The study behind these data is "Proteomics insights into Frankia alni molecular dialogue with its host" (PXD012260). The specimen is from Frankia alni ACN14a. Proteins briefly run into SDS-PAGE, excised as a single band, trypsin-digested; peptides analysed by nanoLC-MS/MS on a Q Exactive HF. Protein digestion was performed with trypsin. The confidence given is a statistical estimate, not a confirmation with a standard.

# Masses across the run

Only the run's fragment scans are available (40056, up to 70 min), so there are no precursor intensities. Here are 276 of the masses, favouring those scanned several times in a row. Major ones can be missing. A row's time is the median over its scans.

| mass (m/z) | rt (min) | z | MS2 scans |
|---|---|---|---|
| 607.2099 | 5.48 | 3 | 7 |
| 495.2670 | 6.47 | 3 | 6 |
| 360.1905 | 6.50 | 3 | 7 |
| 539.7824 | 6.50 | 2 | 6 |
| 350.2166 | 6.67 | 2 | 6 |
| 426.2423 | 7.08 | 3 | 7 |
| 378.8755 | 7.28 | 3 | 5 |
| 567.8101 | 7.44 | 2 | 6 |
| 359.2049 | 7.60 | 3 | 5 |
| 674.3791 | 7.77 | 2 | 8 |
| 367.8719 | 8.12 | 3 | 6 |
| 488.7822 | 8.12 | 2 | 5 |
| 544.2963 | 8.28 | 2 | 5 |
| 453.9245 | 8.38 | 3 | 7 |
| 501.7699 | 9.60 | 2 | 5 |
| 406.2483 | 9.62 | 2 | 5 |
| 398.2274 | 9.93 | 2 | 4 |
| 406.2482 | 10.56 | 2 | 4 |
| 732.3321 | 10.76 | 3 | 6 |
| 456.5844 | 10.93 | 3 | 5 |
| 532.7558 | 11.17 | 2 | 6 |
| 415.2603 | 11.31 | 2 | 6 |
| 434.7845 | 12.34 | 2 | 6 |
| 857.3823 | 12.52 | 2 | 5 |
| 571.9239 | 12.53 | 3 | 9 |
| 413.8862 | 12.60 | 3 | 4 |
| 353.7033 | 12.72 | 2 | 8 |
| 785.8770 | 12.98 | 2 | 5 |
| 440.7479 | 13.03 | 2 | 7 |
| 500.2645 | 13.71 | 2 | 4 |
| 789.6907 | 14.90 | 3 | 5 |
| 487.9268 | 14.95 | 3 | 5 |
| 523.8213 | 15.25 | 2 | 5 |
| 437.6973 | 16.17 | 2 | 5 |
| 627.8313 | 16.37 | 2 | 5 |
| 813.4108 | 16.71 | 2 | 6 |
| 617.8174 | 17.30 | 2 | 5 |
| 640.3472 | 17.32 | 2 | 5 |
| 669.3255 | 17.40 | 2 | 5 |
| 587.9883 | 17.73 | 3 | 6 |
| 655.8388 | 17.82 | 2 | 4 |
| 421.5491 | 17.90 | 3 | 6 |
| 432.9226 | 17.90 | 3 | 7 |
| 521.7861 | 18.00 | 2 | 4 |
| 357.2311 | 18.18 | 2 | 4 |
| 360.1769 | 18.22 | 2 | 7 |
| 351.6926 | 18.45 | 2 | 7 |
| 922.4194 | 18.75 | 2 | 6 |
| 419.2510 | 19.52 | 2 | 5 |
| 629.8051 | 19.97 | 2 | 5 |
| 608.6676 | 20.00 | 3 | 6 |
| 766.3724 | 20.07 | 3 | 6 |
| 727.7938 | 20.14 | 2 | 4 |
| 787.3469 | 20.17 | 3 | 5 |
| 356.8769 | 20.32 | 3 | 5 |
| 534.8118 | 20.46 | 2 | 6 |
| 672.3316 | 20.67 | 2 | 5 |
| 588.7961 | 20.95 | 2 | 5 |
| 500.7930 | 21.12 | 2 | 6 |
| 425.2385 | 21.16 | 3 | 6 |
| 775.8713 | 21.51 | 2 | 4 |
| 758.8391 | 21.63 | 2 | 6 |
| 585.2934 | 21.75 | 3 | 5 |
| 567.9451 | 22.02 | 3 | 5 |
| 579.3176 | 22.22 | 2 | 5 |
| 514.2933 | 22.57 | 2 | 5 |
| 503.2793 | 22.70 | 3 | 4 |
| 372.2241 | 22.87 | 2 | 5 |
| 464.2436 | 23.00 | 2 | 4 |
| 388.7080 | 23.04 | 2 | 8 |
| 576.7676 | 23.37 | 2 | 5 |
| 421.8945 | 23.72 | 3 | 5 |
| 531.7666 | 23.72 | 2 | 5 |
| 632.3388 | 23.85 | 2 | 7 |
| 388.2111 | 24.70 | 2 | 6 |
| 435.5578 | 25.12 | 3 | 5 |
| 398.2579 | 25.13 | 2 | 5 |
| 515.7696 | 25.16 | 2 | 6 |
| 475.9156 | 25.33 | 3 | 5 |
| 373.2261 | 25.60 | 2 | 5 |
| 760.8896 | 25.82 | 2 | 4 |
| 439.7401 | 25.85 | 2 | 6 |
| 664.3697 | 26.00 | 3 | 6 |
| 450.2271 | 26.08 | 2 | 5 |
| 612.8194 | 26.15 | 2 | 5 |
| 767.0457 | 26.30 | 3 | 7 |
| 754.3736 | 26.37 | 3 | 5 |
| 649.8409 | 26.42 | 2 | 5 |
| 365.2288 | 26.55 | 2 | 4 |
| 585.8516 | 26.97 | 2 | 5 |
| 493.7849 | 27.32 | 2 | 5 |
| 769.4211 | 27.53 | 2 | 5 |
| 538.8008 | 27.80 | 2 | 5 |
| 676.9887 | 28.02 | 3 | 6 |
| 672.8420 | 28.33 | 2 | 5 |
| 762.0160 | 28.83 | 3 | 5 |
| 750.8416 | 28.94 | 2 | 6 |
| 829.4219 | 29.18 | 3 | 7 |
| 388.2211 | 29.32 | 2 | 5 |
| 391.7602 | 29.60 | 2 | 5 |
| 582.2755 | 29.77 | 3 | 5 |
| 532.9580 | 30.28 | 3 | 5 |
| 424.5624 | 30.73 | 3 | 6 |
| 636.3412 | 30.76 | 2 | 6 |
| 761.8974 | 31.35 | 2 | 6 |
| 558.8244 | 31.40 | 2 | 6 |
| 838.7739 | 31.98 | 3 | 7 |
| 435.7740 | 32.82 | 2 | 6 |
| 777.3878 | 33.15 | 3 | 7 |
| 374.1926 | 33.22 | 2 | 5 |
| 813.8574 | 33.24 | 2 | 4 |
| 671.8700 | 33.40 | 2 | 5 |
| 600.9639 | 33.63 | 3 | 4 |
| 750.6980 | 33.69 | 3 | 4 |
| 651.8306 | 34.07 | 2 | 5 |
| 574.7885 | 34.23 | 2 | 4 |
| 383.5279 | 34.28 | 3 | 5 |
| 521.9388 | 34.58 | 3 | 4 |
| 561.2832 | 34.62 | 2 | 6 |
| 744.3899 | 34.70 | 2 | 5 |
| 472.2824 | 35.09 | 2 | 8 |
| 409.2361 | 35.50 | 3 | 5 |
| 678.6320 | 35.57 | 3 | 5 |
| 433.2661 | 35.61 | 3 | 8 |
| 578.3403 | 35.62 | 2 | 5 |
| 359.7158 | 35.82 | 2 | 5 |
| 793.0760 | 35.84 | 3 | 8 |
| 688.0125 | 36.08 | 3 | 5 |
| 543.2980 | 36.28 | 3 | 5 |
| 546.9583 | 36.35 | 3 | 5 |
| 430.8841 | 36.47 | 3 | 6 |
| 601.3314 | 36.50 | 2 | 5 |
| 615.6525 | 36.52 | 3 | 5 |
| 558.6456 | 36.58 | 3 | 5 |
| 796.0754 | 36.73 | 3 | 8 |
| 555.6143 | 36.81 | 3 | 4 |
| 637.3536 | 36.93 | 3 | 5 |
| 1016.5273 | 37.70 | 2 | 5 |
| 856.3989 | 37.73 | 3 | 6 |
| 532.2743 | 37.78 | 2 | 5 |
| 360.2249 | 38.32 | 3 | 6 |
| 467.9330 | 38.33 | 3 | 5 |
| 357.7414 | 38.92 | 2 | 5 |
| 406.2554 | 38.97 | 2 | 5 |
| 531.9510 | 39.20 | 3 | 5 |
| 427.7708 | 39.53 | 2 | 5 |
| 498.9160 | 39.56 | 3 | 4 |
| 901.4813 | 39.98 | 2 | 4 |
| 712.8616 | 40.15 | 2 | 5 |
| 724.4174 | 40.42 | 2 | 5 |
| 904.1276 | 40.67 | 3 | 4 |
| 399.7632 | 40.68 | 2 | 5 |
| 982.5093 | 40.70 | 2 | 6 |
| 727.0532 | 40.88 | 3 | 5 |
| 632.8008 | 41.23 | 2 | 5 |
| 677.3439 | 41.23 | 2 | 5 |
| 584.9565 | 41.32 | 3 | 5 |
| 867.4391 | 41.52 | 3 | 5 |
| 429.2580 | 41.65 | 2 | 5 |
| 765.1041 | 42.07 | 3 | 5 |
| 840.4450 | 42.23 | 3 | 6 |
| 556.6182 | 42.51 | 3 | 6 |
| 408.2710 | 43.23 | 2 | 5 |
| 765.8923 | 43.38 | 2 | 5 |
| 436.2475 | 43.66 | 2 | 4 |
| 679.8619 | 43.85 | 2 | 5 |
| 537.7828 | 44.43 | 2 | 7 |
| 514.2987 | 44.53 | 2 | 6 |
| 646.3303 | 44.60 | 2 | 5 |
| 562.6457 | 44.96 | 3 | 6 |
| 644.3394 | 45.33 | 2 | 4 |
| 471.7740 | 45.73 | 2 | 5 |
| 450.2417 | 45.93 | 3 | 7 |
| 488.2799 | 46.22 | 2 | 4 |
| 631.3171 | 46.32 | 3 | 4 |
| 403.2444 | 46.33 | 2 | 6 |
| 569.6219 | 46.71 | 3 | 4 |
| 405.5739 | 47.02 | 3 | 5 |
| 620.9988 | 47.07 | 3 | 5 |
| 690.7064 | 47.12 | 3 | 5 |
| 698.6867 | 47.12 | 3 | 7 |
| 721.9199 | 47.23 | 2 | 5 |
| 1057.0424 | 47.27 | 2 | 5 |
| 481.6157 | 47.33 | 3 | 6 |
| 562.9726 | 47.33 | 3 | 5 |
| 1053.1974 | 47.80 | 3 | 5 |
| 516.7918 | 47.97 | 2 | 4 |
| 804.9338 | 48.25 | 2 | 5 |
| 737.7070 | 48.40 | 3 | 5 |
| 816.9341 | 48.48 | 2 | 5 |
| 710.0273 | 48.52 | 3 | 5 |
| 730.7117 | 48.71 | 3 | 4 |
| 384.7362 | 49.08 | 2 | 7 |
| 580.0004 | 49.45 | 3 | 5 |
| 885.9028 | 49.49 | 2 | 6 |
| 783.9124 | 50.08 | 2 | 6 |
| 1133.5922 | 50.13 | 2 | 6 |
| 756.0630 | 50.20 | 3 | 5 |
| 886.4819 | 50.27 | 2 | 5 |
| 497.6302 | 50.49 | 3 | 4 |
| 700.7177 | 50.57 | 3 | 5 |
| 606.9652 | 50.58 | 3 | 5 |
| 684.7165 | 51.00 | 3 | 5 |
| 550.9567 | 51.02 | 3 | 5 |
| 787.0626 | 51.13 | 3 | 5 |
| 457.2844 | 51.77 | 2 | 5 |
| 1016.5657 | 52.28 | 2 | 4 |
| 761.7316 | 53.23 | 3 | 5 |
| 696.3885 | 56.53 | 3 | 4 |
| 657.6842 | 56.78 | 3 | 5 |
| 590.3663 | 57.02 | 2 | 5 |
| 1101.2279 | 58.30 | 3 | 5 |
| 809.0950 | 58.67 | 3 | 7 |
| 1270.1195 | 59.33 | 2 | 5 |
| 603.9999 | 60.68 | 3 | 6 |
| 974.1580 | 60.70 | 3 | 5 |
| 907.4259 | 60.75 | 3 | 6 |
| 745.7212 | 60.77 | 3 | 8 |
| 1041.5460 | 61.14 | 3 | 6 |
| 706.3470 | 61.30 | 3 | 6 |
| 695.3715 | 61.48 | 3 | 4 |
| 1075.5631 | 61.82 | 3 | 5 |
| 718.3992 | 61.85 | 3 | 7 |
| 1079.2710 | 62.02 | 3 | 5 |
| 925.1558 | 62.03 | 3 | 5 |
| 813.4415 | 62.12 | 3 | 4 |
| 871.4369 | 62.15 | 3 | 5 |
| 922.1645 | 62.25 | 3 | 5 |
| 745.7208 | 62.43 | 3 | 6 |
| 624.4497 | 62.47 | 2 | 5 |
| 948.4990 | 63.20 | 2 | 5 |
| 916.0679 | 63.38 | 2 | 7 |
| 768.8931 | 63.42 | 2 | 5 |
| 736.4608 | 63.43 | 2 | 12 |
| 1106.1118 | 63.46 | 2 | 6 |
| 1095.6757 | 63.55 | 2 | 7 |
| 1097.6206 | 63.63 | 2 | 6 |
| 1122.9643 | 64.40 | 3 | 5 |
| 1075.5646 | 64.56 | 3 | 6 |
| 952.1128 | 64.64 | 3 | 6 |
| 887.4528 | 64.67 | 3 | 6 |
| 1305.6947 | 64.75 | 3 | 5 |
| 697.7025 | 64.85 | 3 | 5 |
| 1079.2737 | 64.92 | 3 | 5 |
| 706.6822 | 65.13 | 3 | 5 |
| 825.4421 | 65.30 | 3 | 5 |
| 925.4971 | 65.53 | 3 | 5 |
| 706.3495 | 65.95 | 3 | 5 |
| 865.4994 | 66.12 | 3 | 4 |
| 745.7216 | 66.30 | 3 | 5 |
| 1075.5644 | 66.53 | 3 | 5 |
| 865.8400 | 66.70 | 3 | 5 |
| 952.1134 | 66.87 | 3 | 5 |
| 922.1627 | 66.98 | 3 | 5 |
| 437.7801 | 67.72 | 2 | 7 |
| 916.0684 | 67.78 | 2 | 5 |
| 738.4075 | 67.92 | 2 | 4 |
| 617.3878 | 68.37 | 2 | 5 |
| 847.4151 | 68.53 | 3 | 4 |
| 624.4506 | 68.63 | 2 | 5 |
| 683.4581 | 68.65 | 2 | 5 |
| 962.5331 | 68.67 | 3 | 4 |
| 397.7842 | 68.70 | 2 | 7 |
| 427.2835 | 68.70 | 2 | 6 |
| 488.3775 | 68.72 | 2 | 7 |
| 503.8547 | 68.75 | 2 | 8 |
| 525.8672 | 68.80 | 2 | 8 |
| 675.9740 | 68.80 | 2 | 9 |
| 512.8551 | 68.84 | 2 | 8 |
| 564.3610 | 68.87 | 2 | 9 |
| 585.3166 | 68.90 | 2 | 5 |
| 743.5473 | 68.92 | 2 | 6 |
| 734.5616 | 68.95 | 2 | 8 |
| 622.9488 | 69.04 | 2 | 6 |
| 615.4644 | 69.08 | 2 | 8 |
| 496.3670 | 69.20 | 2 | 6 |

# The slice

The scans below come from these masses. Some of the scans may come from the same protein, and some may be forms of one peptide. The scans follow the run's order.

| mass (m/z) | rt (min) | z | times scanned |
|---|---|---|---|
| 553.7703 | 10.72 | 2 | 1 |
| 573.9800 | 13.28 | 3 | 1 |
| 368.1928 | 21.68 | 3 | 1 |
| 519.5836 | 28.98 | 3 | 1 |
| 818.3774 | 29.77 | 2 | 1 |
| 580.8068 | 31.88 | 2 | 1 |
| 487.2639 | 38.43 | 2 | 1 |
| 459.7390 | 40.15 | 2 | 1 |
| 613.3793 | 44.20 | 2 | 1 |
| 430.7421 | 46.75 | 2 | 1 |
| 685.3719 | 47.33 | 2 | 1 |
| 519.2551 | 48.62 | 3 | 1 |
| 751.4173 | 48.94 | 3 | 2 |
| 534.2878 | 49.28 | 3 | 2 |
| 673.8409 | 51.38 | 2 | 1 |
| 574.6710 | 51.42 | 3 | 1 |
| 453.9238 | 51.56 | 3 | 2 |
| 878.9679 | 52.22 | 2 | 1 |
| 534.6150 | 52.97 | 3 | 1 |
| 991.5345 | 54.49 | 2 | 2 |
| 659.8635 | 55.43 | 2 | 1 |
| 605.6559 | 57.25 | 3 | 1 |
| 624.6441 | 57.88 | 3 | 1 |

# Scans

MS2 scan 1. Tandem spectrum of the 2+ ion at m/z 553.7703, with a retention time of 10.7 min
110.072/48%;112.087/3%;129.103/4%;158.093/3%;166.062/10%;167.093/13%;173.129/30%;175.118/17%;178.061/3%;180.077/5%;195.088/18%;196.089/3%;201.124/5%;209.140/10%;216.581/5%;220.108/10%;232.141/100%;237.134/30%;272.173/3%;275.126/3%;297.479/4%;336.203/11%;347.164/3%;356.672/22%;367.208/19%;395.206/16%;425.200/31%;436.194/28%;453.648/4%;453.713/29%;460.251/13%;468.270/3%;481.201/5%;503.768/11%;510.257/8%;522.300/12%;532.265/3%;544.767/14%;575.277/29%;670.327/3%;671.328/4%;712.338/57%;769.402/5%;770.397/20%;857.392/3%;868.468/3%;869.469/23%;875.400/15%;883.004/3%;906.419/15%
Peak labels:
175.118  y1
232.141  y2
347.164  y3
460.251  y4
575.277  y5
712.338  y6
356.672  y6++
425.200  y7++
906.419  y8
453.713  y8++
510.257  y9++
201.124  b2
395.206  b4
532.265  b5
875.400  b8
158.093  y1-NH3
857.392  b8-H2O
173.129  a2
367.208  a4
544.767  precursor-H2O++
167.093  internal GH-CO
195.088  internal GH
275.126  internal HH
481.201  internal HDLD
110.072  immonium H
112.087  immonium R-NH3
Potential peptides:
1. SLGHHDLDGR (99%)

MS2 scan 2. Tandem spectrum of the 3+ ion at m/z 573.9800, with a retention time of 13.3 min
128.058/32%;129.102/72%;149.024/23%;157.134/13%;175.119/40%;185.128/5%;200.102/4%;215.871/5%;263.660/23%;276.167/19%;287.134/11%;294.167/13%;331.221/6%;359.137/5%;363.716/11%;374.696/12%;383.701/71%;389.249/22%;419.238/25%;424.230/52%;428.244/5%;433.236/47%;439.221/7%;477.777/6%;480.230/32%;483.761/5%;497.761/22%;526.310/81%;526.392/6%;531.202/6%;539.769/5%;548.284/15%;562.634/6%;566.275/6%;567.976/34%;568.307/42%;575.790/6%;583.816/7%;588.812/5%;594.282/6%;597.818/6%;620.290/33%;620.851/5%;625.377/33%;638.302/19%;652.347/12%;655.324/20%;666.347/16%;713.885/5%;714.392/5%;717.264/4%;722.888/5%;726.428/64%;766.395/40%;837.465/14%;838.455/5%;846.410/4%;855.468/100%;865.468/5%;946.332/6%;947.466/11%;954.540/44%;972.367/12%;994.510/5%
Peak labels:
175.119  y1
276.167  y2
389.249  y3
526.310  y4
263.660  y4++
625.377  y5
726.428  y6
363.716  y6++
855.468  y7
428.244  y7++
954.540  y8
477.777  y8++
620.851  y11++
713.885  y13++
294.167  b2
480.230  b4
638.302  b6
766.395  b7
383.701  b7++
865.468  b8
433.236  b8++
994.510  b9
497.761  b9++
548.284  b10++
597.818  b11++
666.347  b12++
722.888  b13++
837.465  y7-H2O
838.455  y7-NH3
419.238  y7-H2O++
620.290  b6-H2O
374.696  b7-H2O++
424.230  b8-H2O++
539.769  b10-NH3++
588.812  b11-H2O++
567.976  precursor-H2O+++
568.307  precursor-NH3+++
714.392  y13++ iso1
Potential peptides:
1. HRADGTKVETVHITR (99%)

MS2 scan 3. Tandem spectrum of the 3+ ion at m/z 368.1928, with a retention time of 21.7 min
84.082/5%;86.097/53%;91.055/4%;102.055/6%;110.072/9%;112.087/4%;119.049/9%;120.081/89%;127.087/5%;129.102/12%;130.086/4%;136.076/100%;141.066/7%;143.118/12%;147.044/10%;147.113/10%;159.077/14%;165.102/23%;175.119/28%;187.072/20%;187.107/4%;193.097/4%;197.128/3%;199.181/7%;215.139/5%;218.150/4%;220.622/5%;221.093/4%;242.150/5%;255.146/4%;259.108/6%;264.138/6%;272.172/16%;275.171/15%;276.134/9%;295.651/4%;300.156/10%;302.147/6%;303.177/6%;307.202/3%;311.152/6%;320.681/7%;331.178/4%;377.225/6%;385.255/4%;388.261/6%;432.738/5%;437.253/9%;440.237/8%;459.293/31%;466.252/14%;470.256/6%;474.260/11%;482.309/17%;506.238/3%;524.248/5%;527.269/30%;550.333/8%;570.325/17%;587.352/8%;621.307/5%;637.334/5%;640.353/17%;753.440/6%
Peak labels:
175.119  y1
303.177  y2
440.237  y3
220.622  y3++
527.269  y4
264.138  y4++
640.353  y5
320.681  y5++
753.440  y6
377.225  y6++
470.256  y8++
221.093  b2
432.738  y7-H2O++
193.097  a2
300.156  internal GEL
86.097  immonium L/I
102.055  immonium E
110.072  immonium H
112.087  immonium R-NH3
136.076  immonium Y
Potential peptides:
1. YGELLSHQR (99%)

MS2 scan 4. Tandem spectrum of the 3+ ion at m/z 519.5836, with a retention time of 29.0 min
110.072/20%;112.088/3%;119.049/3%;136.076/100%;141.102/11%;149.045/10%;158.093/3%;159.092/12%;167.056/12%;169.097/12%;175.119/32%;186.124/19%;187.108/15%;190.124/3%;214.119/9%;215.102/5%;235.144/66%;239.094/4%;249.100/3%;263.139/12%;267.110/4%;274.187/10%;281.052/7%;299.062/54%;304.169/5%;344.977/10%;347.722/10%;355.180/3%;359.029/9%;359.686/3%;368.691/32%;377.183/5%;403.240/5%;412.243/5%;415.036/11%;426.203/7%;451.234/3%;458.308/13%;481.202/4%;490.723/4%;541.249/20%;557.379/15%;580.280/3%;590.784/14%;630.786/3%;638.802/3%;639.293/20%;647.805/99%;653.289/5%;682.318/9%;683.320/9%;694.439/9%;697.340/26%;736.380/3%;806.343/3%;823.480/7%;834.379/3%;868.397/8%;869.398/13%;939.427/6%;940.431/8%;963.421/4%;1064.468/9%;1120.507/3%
Peak labels:
175.119  y1
451.234  y3
304.169  y4++
736.380  y5
368.691  y5++
426.203  y6++
490.723  y7++
541.249  y8++
590.784  y9++
647.805  y10++
697.340  y11++
263.139  b2
377.183  b3
158.093  y1-NH3
359.686  y5-H2O++
834.379  y6-NH3
963.421  y7-NH3
1064.468  y8-NH3
638.802  y10-H2O++
639.293  y10-NH3++
235.144  a2
186.124  internal VN-CO
214.119  internal VN
112.088  immonium R-NH3
136.076  immonium Y
Potential peptides:
1. YVNVTEDERFER (99%)

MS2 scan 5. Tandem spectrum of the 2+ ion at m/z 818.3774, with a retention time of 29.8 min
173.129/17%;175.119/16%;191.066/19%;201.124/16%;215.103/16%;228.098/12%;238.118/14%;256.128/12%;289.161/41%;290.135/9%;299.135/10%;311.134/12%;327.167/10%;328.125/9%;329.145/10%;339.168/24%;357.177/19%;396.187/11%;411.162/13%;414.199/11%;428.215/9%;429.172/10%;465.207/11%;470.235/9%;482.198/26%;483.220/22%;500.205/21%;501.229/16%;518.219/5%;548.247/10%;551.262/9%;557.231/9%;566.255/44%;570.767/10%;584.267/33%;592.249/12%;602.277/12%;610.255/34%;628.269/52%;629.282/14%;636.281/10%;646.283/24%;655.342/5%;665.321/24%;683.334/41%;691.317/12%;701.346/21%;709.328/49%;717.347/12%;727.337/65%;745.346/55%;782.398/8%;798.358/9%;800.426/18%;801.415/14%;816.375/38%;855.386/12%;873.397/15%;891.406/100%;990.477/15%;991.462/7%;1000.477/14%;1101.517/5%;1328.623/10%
Peak labels:
191.066  y2
290.135  y3
636.281  y7
891.406  y10
990.477  y11
518.219  b7
646.283  b9
745.346  b10
1000.477  b13
1101.517  b14
873.397  y10-H2O
328.125  b5-H2O
429.172  b6-H2O
500.205  b7-H2O
557.231  b8-H2O
628.269  b9-H2O
727.337  b10-H2O
1328.623  b17-H2O
238.118  internal PSA-H2O
256.128  internal PSA
357.177  internal PSAT
414.199  internal PSATG
501.229  internal PSATGS
Potential peptides:
1. GGSGSTAGAVPSATGSTVDG (90%)

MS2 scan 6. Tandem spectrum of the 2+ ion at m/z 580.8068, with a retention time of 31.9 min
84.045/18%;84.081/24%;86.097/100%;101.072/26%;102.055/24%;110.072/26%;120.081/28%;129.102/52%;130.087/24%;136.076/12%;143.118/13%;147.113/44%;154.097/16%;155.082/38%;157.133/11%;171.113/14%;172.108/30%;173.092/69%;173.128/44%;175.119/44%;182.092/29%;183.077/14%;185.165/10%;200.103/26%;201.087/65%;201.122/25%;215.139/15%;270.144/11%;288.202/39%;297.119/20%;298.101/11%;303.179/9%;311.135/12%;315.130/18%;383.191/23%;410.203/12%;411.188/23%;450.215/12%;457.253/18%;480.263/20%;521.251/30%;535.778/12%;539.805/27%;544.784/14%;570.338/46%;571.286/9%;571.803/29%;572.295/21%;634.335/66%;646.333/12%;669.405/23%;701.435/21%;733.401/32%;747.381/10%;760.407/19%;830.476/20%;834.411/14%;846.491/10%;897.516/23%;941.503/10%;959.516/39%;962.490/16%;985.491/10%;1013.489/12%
Peak labels:
175.119  y1
303.179  y2
450.215  y3
521.251  y4
634.335  y5
733.401  y6
846.491  y7
200.103  b2
315.130  b3
457.253  y4-CH4SO
570.338  y5-CH4SO
669.405  y6-CH4SO
897.516  y8-CH4SO
182.092  b2-H2O
183.077  b2-NH3
297.119  b3-H2O
298.101  b3-NH3
410.203  b4-H2O
411.188  b4-NH3
101.072  a1
172.108  a2
571.803  precursor-H2O++
572.295  precursor-NH3++
84.045  immonium Q-NH3
86.097  immonium L/I
Potential peptides:
1. QADLVLAM[Oxidation]QR (99%)

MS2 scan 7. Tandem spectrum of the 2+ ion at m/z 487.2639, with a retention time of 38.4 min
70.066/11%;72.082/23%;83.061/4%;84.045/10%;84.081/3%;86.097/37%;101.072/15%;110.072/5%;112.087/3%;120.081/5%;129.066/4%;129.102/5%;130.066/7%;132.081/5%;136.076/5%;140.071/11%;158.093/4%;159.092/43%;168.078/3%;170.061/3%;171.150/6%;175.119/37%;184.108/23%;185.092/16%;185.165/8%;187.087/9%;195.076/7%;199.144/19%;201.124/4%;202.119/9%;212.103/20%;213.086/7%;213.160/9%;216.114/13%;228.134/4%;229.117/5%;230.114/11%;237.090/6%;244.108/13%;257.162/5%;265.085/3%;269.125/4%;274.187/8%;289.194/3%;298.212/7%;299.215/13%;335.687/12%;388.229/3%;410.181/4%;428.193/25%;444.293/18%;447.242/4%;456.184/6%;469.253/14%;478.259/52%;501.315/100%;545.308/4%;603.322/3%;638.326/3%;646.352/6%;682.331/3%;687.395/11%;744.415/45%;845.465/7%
Peak labels:
175.119  y1
274.187  y2
444.293  y4
501.315  y5
687.395  y6
744.415  y7
845.465  y8
230.114  b2
158.093  y1-NH3
257.162  y2-NH3
335.687  y6-NH3++
212.103  b2-H2O
213.086  b2-NH3
269.125  b3-H2O
456.184  b4-NH3
682.331  b7-H2O
101.072  a1
202.119  a2
478.259  precursor-H2O++
185.165  internal LV-CO
213.160  internal LV
216.114  internal GW-CO
228.134  internal GGL
244.108  internal GW
72.082  immonium V
84.045  immonium Q-NH3
86.097  immonium L/I
112.087  immonium R-NH3
159.092  immonium W
Potential peptides:
1. QTGWGGLVR (99%)

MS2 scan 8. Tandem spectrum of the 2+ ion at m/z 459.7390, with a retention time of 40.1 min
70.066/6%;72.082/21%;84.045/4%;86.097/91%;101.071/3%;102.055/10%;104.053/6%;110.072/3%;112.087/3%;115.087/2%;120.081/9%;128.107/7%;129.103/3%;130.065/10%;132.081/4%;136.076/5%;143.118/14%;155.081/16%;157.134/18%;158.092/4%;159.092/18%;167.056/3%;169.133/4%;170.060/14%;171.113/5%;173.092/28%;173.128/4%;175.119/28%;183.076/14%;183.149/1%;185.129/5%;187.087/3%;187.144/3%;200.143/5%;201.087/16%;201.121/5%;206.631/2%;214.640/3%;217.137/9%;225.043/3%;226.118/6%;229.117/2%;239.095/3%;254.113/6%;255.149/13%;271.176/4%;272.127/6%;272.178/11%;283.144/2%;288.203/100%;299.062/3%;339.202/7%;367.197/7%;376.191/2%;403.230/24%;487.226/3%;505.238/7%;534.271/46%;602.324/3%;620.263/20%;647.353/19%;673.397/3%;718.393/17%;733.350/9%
Peak labels:
175.119  y1
288.203  y2
403.230  y3
534.271  y4
647.353  y5
718.393  y6
201.087  b2
272.127  b3
158.092  y1-NH3
271.176  y2-NH3
183.076  b2-H2O
254.113  b3-H2O
367.197  b4-H2O
102.055  a1
173.092  a2
157.134  internal AL-CO
185.129  internal AL
201.121  internal DL-CO
229.117  internal DL
84.045  immonium E-H2O
86.097  immonium L/I
104.053  immonium M
112.087  immonium R-NH3
Potential peptides:
1. EAALMDLR (99%)

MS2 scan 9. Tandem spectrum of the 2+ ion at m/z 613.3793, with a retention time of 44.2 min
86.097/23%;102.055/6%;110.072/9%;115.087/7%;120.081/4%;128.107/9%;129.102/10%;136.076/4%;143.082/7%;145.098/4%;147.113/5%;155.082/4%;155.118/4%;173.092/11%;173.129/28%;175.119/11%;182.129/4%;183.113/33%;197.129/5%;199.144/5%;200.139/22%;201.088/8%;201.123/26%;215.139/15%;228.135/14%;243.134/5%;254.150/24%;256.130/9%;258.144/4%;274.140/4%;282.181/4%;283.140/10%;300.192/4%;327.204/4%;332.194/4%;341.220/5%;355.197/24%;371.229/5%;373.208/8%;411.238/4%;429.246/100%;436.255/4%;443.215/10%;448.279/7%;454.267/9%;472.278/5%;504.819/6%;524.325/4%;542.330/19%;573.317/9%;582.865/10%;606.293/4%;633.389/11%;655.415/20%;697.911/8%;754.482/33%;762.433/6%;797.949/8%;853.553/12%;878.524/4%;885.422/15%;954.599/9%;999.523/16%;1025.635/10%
Peak labels:
147.113  y1
332.194  y3
429.246  y4
542.330  y5
655.415  y6
754.482  y7
853.553  y8
954.599  y9
1025.635  y10
201.123  b2
373.208  b4
472.278  b5
129.102  y1-H2O
258.144  y2-NH3
411.238  y4-H2O
183.113  b2-H2O
254.150  b3-H2O
355.197  b4-H2O
454.267  b5-H2O
173.129  a2
145.098  internal TA-CO
155.082  internal PG
173.092  internal TA
199.144  internal VV
256.130  internal TAT-H2O
274.140  internal TAT
282.181  internal TVV-H2O
283.140  internal PGQ
300.192  internal TVV
371.229  internal ATVV
86.097  immonium L/I
Potential peptides:
1. VTATVVLLPGQK (99%)

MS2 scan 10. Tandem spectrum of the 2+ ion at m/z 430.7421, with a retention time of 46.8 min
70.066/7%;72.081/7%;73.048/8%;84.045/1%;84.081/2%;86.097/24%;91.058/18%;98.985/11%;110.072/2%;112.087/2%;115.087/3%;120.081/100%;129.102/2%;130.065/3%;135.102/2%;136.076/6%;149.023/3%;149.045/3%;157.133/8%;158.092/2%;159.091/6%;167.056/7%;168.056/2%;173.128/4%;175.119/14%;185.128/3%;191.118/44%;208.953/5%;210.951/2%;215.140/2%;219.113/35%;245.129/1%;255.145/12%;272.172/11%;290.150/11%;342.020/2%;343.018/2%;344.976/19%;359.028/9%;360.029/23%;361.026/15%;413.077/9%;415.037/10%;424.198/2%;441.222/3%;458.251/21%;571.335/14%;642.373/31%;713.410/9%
Peak labels:
175.119  y1
272.172  y2
458.251  y3
571.335  y4
642.373  y5
713.410  y6
219.113  b2
290.150  b3
158.092  y1-NH3
255.145  y2-NH3
441.222  y3-NH3
191.118  a2
157.133  internal AI-CO
185.128  internal AI
70.066  immonium P
86.097  immonium L/I
112.087  immonium R-NH3
120.081  immonium F
159.091  immonium W
Potential peptides:
1. FAAIWPR (99%)

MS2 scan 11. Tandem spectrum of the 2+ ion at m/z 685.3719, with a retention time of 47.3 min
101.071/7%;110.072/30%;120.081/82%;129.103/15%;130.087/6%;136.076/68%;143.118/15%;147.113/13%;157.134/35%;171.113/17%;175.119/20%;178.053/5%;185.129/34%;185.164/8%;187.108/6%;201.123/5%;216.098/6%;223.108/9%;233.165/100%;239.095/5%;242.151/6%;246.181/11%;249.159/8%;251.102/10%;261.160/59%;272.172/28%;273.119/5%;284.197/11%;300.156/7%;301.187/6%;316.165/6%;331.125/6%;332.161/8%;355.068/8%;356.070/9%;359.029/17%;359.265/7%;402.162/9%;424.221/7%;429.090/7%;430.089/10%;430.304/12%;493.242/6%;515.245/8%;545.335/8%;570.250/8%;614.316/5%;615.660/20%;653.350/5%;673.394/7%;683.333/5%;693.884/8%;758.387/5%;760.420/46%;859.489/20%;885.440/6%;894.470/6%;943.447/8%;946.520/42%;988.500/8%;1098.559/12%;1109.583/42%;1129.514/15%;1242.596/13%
Peak labels:
147.113  y1
246.181  y2
359.265  y3
430.304  y4
673.394  y6
760.420  y7
859.489  y8
946.520  y9
1109.583  y10
261.160  b2
424.221  b3
129.103  y1-H2O
130.087  y1-NH3
493.242  b4-H2O
233.165  a2
157.134  internal AI-CO
185.129  internal AI
187.108  internal SV
216.098  internal SQ
223.108  internal YS-CO
251.102  internal YS
284.197  internal AIV
300.156  internal DAI
331.125  internal SQD
402.162  internal SQDA
101.071  immonium Q
120.081  immonium F
136.076  immonium Y
Potential peptides:
1. FLYSVSQDAIVK (99%)

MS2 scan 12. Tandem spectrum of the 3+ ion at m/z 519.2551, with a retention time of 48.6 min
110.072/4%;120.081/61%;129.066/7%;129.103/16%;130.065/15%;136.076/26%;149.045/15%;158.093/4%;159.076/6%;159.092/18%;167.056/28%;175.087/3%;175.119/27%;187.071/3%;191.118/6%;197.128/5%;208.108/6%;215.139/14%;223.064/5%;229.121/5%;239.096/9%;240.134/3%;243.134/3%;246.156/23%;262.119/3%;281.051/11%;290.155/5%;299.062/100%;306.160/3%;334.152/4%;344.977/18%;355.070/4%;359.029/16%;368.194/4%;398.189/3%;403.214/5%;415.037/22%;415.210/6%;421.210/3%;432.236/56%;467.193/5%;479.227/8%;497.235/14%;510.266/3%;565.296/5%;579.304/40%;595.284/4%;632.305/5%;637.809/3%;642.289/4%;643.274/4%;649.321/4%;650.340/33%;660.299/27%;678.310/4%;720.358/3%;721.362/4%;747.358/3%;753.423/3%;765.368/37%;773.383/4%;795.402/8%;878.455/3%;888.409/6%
Peak labels:
175.119  y1
246.156  y2
432.236  y3
579.304  y4
290.155  y4++
650.340  y5
765.368  y6
878.455  y7
678.310  b5
158.093  y1-NH3
415.210  y3-NH3
208.108  y3-NH3++
747.358  y6-H2O
368.194  b3-H2O
497.235  b4-H2O
660.299  b5-H2O
773.383  b6-H2O
888.409  b7-H2O
159.076  internal DA-CO
187.071  internal DA
229.121  internal LD
421.210  internal KEY
120.081  immonium F
136.076  immonium Y
159.092  immonium W
Potential peptides:
1. EQKEYLDAFWAR (99%)

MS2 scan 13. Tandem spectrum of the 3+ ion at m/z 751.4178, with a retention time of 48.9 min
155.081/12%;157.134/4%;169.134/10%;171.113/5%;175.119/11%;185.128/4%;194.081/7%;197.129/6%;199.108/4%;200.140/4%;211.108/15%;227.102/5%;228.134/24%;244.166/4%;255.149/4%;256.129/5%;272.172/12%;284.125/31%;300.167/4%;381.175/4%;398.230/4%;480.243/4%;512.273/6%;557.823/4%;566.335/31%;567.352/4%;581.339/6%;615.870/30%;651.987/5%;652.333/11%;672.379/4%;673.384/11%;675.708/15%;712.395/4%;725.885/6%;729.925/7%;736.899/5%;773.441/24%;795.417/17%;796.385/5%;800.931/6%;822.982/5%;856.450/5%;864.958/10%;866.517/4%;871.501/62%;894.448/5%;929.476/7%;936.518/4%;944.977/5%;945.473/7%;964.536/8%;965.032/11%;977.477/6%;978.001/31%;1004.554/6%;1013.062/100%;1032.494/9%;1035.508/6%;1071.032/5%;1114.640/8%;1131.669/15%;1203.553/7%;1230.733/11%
Peak labels:
175.119  y1
272.172  y2
866.517  y7
1131.669  y10
566.335  y10++
1230.733  y11
615.870  y11++
673.384  y12++
729.925  y13++
773.441  y14++
822.982  y15++
871.501  y16++
964.536  y18++
1013.062  y19++
675.708  y19+++
228.134  b2
1114.640  y10-NH3
557.823  y10-NH3++
1004.554  y19-NH3++
211.108  b2-NH3
200.140  a2
155.081  internal PG
169.134  internal PV-CO
197.129  internal PV
199.108  internal EP-CO
227.102  internal EP
284.125  internal PGE
381.175  internal PGEP
480.243  internal PGEPV
512.273  internal PVSLD
965.032  y18++ iso1
Potential peptides:
1. VQPGEPVSLDVPPAPVLERPR (99%)

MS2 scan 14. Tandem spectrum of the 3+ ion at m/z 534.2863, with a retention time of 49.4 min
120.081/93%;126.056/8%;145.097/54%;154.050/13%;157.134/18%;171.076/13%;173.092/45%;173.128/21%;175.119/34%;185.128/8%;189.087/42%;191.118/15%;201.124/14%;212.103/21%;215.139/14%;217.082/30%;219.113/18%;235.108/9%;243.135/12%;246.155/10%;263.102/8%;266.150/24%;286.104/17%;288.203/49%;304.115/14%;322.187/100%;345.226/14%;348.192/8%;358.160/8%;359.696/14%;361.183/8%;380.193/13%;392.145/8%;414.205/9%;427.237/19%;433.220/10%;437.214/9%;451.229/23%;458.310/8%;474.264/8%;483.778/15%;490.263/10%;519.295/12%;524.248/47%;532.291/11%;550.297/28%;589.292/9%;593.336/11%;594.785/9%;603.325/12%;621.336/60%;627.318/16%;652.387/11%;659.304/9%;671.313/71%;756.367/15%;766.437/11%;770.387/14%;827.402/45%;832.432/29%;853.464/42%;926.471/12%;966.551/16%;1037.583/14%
Peak labels:
175.119  y1
288.203  y2
345.226  y3
458.310  y4
652.387  y6
766.437  y7
853.464  y8
427.237  y8++
966.551  y9
483.778  y9++
1037.583  y10
519.295  y10++
217.082  b2
304.115  b3
286.104  b3-H2O
189.087  a2
348.192  internal SLF
120.081  immonium F
Potential peptides:
1. SESLFALSNGHIGLR (99%)
Looks chimeric with: TAIEDFVAEHSDLR/3 at m/z 534.93, with b2 173.092, y4 490.263, y5 627.318, y6 756.367, y7 827.402, y8 926.471

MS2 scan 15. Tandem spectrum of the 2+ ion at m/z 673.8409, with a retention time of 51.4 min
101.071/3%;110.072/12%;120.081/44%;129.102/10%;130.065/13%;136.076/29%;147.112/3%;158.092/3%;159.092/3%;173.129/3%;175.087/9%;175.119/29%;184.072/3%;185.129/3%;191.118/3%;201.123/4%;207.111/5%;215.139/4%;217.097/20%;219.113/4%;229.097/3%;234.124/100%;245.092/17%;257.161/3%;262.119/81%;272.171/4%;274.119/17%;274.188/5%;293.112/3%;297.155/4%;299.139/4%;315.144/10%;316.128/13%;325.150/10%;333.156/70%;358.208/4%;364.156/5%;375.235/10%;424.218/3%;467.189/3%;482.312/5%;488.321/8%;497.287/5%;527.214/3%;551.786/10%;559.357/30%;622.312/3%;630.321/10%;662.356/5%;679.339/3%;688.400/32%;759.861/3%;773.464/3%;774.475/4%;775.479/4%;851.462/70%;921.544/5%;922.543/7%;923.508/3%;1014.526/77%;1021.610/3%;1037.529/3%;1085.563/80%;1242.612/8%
Peak labels:
175.119  y1
274.188  y2
375.235  y3
488.321  y4
559.357  y5
688.400  y6
851.462  y7
1014.526  y8
1085.563  y9
262.119  b2
333.156  b3
158.092  y1-NH3
257.161  y2-NH3
358.208  y3-NH3
245.092  b2-NH3
315.144  b3-H2O
316.128  b3-NH3
234.124  a2
173.129  internal TV-CO
185.129  internal AL
191.118  internal FA-CO
201.123  internal TV
215.139  internal LT
219.113  internal FA
293.112  internal YE
527.214  internal AYYE
120.081  immonium F
136.076  immonium Y
Potential peptides:
1. NFAYYEALTVR (99%)

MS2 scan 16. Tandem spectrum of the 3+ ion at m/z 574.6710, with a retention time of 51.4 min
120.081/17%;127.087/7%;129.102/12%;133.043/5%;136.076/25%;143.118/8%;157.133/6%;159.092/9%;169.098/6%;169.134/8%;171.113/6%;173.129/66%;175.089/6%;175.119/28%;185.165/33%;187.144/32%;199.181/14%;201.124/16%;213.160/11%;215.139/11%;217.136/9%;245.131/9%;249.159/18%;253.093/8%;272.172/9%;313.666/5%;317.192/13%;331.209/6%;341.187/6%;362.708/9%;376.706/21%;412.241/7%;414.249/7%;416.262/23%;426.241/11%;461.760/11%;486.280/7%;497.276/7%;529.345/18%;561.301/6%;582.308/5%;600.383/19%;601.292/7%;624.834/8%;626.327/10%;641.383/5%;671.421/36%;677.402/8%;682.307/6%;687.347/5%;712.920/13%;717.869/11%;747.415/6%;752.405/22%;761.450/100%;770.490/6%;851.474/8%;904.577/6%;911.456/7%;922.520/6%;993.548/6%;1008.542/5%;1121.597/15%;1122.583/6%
Peak labels:
175.119  y1
317.192  y3
416.262  y4
529.345  y5
600.383  y6
671.421  y7
770.490  y8
677.402  y13++
712.920  y14++
761.450  y15++
201.124  b2
173.129  a2
143.118  internal AV-CO
169.098  internal PA
171.113  internal AV
185.165  internal LV-CO
213.160  internal LV
Potential peptides:
1. SLPALRDQAVAALVAAR (99%)

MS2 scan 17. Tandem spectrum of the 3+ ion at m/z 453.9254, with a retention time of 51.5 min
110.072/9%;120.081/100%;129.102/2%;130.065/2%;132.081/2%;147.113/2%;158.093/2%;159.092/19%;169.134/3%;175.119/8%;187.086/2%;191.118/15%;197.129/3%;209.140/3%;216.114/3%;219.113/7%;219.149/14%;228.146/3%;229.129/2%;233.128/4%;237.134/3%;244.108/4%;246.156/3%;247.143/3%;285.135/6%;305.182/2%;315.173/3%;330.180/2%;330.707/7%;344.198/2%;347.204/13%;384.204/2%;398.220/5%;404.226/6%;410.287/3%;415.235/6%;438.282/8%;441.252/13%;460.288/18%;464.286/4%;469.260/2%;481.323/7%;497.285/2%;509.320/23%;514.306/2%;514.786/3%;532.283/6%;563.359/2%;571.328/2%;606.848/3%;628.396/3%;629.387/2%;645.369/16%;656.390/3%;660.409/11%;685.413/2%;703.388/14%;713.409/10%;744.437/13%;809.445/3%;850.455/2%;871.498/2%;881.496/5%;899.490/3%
Peak labels:
175.119  y1
246.156  y2
404.226  y4
532.283  y5
645.369  y6
744.437  y7
881.496  y8
441.252  y8++
514.786  y9++
571.328  y10++
606.848  y11++
219.113  b2
158.093  y1-NH3
228.146  y2-H2O
229.129  y2-NH3
191.118  a2
209.140  internal HV-CO
237.134  internal HV
285.135  internal FH
384.204  internal FHV
398.220  internal LFH
469.260  internal ALFH
497.285  internal LFHV
110.072  immonium H
120.081  immonium F
Potential peptides:
1. FALFHVLQSAAR (90%)
Looks chimeric with: VFPVFAVK/2 at m/z 453.78, with y1 147.113, b2 247.143, b3 344.198, y4 464.286, y5 563.359, y6 660.409

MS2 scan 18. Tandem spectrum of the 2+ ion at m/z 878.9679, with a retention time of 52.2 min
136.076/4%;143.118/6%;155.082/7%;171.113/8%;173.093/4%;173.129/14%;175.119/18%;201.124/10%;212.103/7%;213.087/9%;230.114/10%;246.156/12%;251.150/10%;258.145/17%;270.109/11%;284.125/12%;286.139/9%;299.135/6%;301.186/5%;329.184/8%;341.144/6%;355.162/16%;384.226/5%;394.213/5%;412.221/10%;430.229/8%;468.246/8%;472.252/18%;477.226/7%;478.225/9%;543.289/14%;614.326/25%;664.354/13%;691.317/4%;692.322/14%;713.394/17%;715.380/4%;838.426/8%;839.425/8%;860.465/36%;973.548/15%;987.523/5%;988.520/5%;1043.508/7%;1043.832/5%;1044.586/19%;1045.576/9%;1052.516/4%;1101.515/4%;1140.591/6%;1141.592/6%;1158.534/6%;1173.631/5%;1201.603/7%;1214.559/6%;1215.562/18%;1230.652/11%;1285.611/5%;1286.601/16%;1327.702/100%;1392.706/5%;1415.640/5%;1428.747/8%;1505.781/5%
Peak labels:
175.119  y1
246.156  y2
472.252  y4
543.289  y5
614.326  y6
713.394  y7
860.465  y8
973.548  y9
1044.586  y10
1173.631  y11
1230.652  y12
1327.702  y13
664.354  y13++
1428.747  y14
201.124  b2
258.145  b3
329.184  b4
430.229  b5
412.221  b5-H2O
173.129  a2
301.186  a4
143.118  internal LG-CO
171.113  internal LG
173.093  internal AT
212.103  internal GAT-H2O
230.114  internal GAT
284.125  internal PGE
355.162  internal PGEA
468.246  internal PGEAI
Potential peptides:
1. SLGATPGEAIFVAAPEAR (99%)
Looks chimeric with: GPDAEAGGFDGVSYWAR/2 at m/z 877.89, with b2 155.082, b3 270.109, b4 341.144, y7 838.426, y11 1214.559

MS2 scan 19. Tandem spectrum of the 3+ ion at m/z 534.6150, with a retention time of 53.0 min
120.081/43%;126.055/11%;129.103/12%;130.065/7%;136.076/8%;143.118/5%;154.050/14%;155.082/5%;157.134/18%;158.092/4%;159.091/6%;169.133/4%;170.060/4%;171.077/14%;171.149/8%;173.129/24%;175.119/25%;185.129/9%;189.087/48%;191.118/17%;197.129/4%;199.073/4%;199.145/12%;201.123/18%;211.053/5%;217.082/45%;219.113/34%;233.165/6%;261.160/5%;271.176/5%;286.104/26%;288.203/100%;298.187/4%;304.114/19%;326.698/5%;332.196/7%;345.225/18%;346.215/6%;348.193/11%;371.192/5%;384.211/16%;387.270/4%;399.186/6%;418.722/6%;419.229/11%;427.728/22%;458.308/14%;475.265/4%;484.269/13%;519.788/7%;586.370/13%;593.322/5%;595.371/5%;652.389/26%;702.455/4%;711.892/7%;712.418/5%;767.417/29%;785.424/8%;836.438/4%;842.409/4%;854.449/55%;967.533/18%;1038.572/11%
Compared with scan 14, the neutral mass is about 0.99 Da heavier. The peaks in common include scan 14's b2, b3, y1, y2, y3, y4 and y6. Shifted by that mass, divided by the ion's charge: that scan's y7 to 767.417, y8 to 854.449, y8++ to 427.728, y9 to 967.533, y9++ to 484.269.
Peak labels:
175.119  y1
288.203  y2
345.225  y3
458.308  y4
595.371  y5
298.187  y5++
652.389  y6
326.698  y6++
767.417  y7
384.211  y7++
854.449  y8
427.728  y8++
967.533  y9
484.269  y9++
1038.572  y10
519.788  y10++
593.322  y11++
217.082  b2
304.114  b3
158.092  y1-NH3
271.176  y2-NH3
836.438  y8-H2O
418.722  y8-H2O++
475.265  y9-H2O++
199.073  b2-H2O
286.104  b3-H2O
399.186  b4-H2O
189.087  a2
157.134  internal AL-CO
173.129  internal SL-CO
185.129  internal AL
191.118  internal FA-CO
201.123  internal SL
219.113  internal FA
233.165  internal LF-CO
261.160  internal LF
332.196  internal LFA
348.193  internal SLF
419.229  internal SLFA
120.081  immonium F
Potential peptides:
1. SESLFALSN[Deamidated]GHIGLR (99%)

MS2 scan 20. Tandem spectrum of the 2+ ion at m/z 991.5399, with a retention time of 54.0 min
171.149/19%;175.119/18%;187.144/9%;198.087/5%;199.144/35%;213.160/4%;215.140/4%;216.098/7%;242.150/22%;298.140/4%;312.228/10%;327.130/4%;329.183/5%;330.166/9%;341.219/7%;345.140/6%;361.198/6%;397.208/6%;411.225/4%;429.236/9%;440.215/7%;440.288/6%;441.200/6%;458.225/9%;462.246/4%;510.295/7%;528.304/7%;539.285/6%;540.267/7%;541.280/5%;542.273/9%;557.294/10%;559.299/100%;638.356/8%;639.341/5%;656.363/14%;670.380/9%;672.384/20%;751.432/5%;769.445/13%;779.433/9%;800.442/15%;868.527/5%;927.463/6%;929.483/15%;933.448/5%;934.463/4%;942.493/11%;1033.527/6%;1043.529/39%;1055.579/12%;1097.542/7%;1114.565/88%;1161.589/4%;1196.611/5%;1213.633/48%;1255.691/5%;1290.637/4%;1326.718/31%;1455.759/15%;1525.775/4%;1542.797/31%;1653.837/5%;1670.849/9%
Peak labels:
175.119  y1
361.198  y2
462.246  y3
559.299  y4
672.384  y5
800.442  y6
929.483  y7
1043.529  y8
1114.565  y9
1213.633  y10
1326.718  y11
1455.759  y12
1542.797  y13
1670.849  y14
199.144  b2
312.228  b3
440.288  b4
656.363  b6
769.445  b7
542.273  y4-NH3
1097.542  y9-NH3
1196.611  y10-NH3
1525.775  y13-NH3
1653.837  y14-NH3
510.295  b5-NH3
638.356  b6-H2O
639.341  b6-NH3
751.432  b7-H2O
171.149  a2
198.087  internal QS-H2O
213.160  internal VI
216.098  internal QS
242.150  internal IQ
327.130  internal QSE-H2O
329.183  internal IQS
330.166  internal SEL
341.219  internal VIQ
345.140  internal QSE
429.236  internal SELV
458.225  internal IQSE
Potential peptides:
1. VVIQSELVANEQLPTWR (99%)

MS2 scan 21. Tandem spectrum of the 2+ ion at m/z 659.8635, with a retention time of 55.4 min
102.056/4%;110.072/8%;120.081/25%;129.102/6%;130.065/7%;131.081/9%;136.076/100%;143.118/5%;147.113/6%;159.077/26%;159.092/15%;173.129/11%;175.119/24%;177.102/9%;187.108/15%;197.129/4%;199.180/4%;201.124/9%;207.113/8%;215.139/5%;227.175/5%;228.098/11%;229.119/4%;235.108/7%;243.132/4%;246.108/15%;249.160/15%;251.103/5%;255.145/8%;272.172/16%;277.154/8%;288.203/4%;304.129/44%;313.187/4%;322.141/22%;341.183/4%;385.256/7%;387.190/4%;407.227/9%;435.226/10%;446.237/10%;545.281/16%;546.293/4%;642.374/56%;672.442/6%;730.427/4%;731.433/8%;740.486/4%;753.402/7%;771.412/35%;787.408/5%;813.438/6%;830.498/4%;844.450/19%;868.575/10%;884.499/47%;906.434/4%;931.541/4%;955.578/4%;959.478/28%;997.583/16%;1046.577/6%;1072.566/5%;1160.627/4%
Peak labels:
175.119  y1
288.203  y2
642.374  y5
771.412  y6
884.499  y7
997.583  y8
159.077  b2
322.141  b3
435.226  b4
753.402  y6-H2O
304.129  b3-H2O
131.081  a2
407.227  a4
199.180  internal LI-CO
215.139  internal IE-CO
227.175  internal LI
243.132  internal IE
249.160  internal YL-CO
251.103  internal SY
277.154  internal YL
102.056  immonium E
136.076  immonium Y
159.092  immonium W
Potential peptides:
1. ASYLIEPWAIR (99%)

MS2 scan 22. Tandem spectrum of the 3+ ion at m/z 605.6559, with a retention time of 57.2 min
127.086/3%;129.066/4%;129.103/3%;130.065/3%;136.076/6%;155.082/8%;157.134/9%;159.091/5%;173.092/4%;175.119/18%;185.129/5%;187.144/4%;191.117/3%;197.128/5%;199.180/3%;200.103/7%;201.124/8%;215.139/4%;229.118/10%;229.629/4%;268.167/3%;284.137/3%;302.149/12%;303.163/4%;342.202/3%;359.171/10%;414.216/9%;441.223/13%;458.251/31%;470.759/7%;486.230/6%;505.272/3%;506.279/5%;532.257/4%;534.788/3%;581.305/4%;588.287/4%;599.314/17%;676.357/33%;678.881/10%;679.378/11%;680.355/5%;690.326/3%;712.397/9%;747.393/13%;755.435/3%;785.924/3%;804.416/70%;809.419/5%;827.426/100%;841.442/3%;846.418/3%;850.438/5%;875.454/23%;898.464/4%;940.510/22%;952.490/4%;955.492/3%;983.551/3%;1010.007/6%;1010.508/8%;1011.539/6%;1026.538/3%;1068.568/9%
Peak labels:
175.119  y1
458.251  y3
229.629  y3++
303.163  y4++
676.357  y5
747.393  y6
804.416  y7
875.454  y8
486.230  b4
599.314  b5
712.397  b6
827.426  b7
414.216  b7++
940.510  b8
470.759  b8++
1011.539  b9
506.279  b9++
1068.568  b10
534.788  b10++
441.223  y3-NH3
588.287  y4-NH3
581.305  b5-H2O
809.419  b7-H2O
983.551  a9
129.066  internal AG
157.134  internal LA-CO
185.129  internal LA
200.103  internal AGA
201.124  internal LD-CO
229.118  internal LD
284.137  internal PW
342.202  internal LLD
159.091  immonium W
Potential peptides:
1. ERAELLDLAGAAFPWR (99%)

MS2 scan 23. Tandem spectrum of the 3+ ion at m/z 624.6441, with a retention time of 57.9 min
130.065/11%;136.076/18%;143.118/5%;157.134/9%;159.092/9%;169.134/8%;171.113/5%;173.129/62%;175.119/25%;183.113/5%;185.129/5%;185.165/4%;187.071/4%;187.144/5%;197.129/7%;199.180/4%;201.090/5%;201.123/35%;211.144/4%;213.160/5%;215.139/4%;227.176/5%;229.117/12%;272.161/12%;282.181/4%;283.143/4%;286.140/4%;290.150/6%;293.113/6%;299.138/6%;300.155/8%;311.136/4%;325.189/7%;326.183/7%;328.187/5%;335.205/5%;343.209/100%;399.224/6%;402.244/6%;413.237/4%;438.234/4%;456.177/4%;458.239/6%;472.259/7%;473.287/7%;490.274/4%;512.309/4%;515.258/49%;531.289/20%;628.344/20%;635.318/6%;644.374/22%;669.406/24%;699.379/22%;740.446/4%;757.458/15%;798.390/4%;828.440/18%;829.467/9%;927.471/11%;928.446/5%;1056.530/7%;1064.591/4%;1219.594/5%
Peak labels:
175.119  y1
343.209  y3
458.239  y4
515.258  y5
628.344  y6
699.379  y7
1056.530  y10
1219.594  y11
201.123  b2
272.161  b3
326.183  y3-NH3
183.113  b2-H2O
325.189  b4-H2O
472.259  b5-H2O
635.318  b6-H2O
798.390  b7-H2O
173.129  a2
143.118  internal IG-CO
157.134  internal IA-CO
171.113  internal IG
185.129  internal IA
229.117  internal EV
286.140  internal IGD
290.150  internal AAF
293.113  internal YE
300.155  internal VEA
413.237  internal VEAI
456.177  internal YYE
136.076  immonium Y
Potential peptides:
1. SIAAFYYEVEAIGDPAR (99%)

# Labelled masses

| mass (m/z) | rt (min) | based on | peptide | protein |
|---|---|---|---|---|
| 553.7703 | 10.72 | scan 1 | SLGHHDLDGR | Glycosyl transferase (Q0RBD0) |
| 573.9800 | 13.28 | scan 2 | HRADGTKVETVHITR | Glycosyl transferase (Q0RBD0) |
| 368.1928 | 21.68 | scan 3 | YGELLSHQR | Glycosyl transferase (Q0RBD0) |
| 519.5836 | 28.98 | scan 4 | YVNVTEDERFER | Glycosyl transferase (Q0RBD0) |
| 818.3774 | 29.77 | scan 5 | GGSGSTAGAVPSATGSTVDG | Glycosyl transferase (Q0RBD0) |
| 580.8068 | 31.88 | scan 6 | QADLVLAM[Oxidation]QR | Glycosyl transferase (Q0RBD0) |
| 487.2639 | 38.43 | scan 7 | QTGWGGLVR | Glycosyl transferase (Q0RBD0) |
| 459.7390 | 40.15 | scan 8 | EAALMDLR | Glycosyl transferase (Q0RBD0) |
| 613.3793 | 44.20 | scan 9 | VTATVVLLPGQK | Glycosyl transferase (Q0RBD0) |
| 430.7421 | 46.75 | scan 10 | FAAIWPR | Dioxygenase (Q0RTZ5) |
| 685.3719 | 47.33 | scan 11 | FLYSVSQDAIVK | Dioxygenase (Q0RTZ5) |
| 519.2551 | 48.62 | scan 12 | EQKEYLDAFWAR | Glycosyl transferase (Q0RBD0) |
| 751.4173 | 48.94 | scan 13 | VQPGEPVSLDVPPAPVLERPR | Glycosyl transferase (Q0RBD0) |
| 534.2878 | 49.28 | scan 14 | SESLFALSNGHIGLR | Glycosyl transferase (Q0RBD0) |
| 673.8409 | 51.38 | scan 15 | NFAYYEALTVR | Glycosyl transferase (Q0RBD0) |
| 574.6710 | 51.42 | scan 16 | SLPALRDQAVAALVAAR | Glycosyl transferase (Q0RBD0) |
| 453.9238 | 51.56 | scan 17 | FALFHVLQSAAR | Glycosyl transferase (Q0RBD0) |
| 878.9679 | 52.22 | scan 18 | SLGATPGEAIFVAAPEAR | Dioxygenase (Q0RTZ5) |
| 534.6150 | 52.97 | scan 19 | SESLFALSN[Deamidated]GHIGLR | Glycosyl transferase (Q0RBD0) |
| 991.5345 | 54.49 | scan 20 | VVIQSELVANEQLPTWR | Glycosyl transferase (Q0RBD0) |
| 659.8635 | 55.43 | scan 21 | ASYLIEPWAIR | Glycosyl transferase (Q0RBD0) |
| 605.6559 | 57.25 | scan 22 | ERAELLDLAGAAFPWR | Glycosyl transferase (Q0RBD0) |
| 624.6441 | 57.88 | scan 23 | SIAAFYYEVEAIGDPAR | Glycosyl transferase (Q0RBD0) |

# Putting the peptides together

- Scans 1, 2, 3, 4, 5, 6, 7, 8, 9, 12, 13, 14, 15, 16, 17, 19, 20, 21, 22 and 23: 19 peptides of Glycosyl transferase (FRAAL6633, Q0RBD0). These scans cover residues 5-15, 27-41, 104-112, 149-182, 200-214, 247-258, 274-311, 328-339, 395-410, 441-452, 468-477, 593-602, 615-625, 653-660, 750-770 and 834-853 of its 853 residues.
- Scans 10, 11 and 18: 3 peptides of Dioxygenase (FRAAL0273, Q0RTZ5). These scans cover residues 283-289, 343-354 and 366-383 of its 436 residues.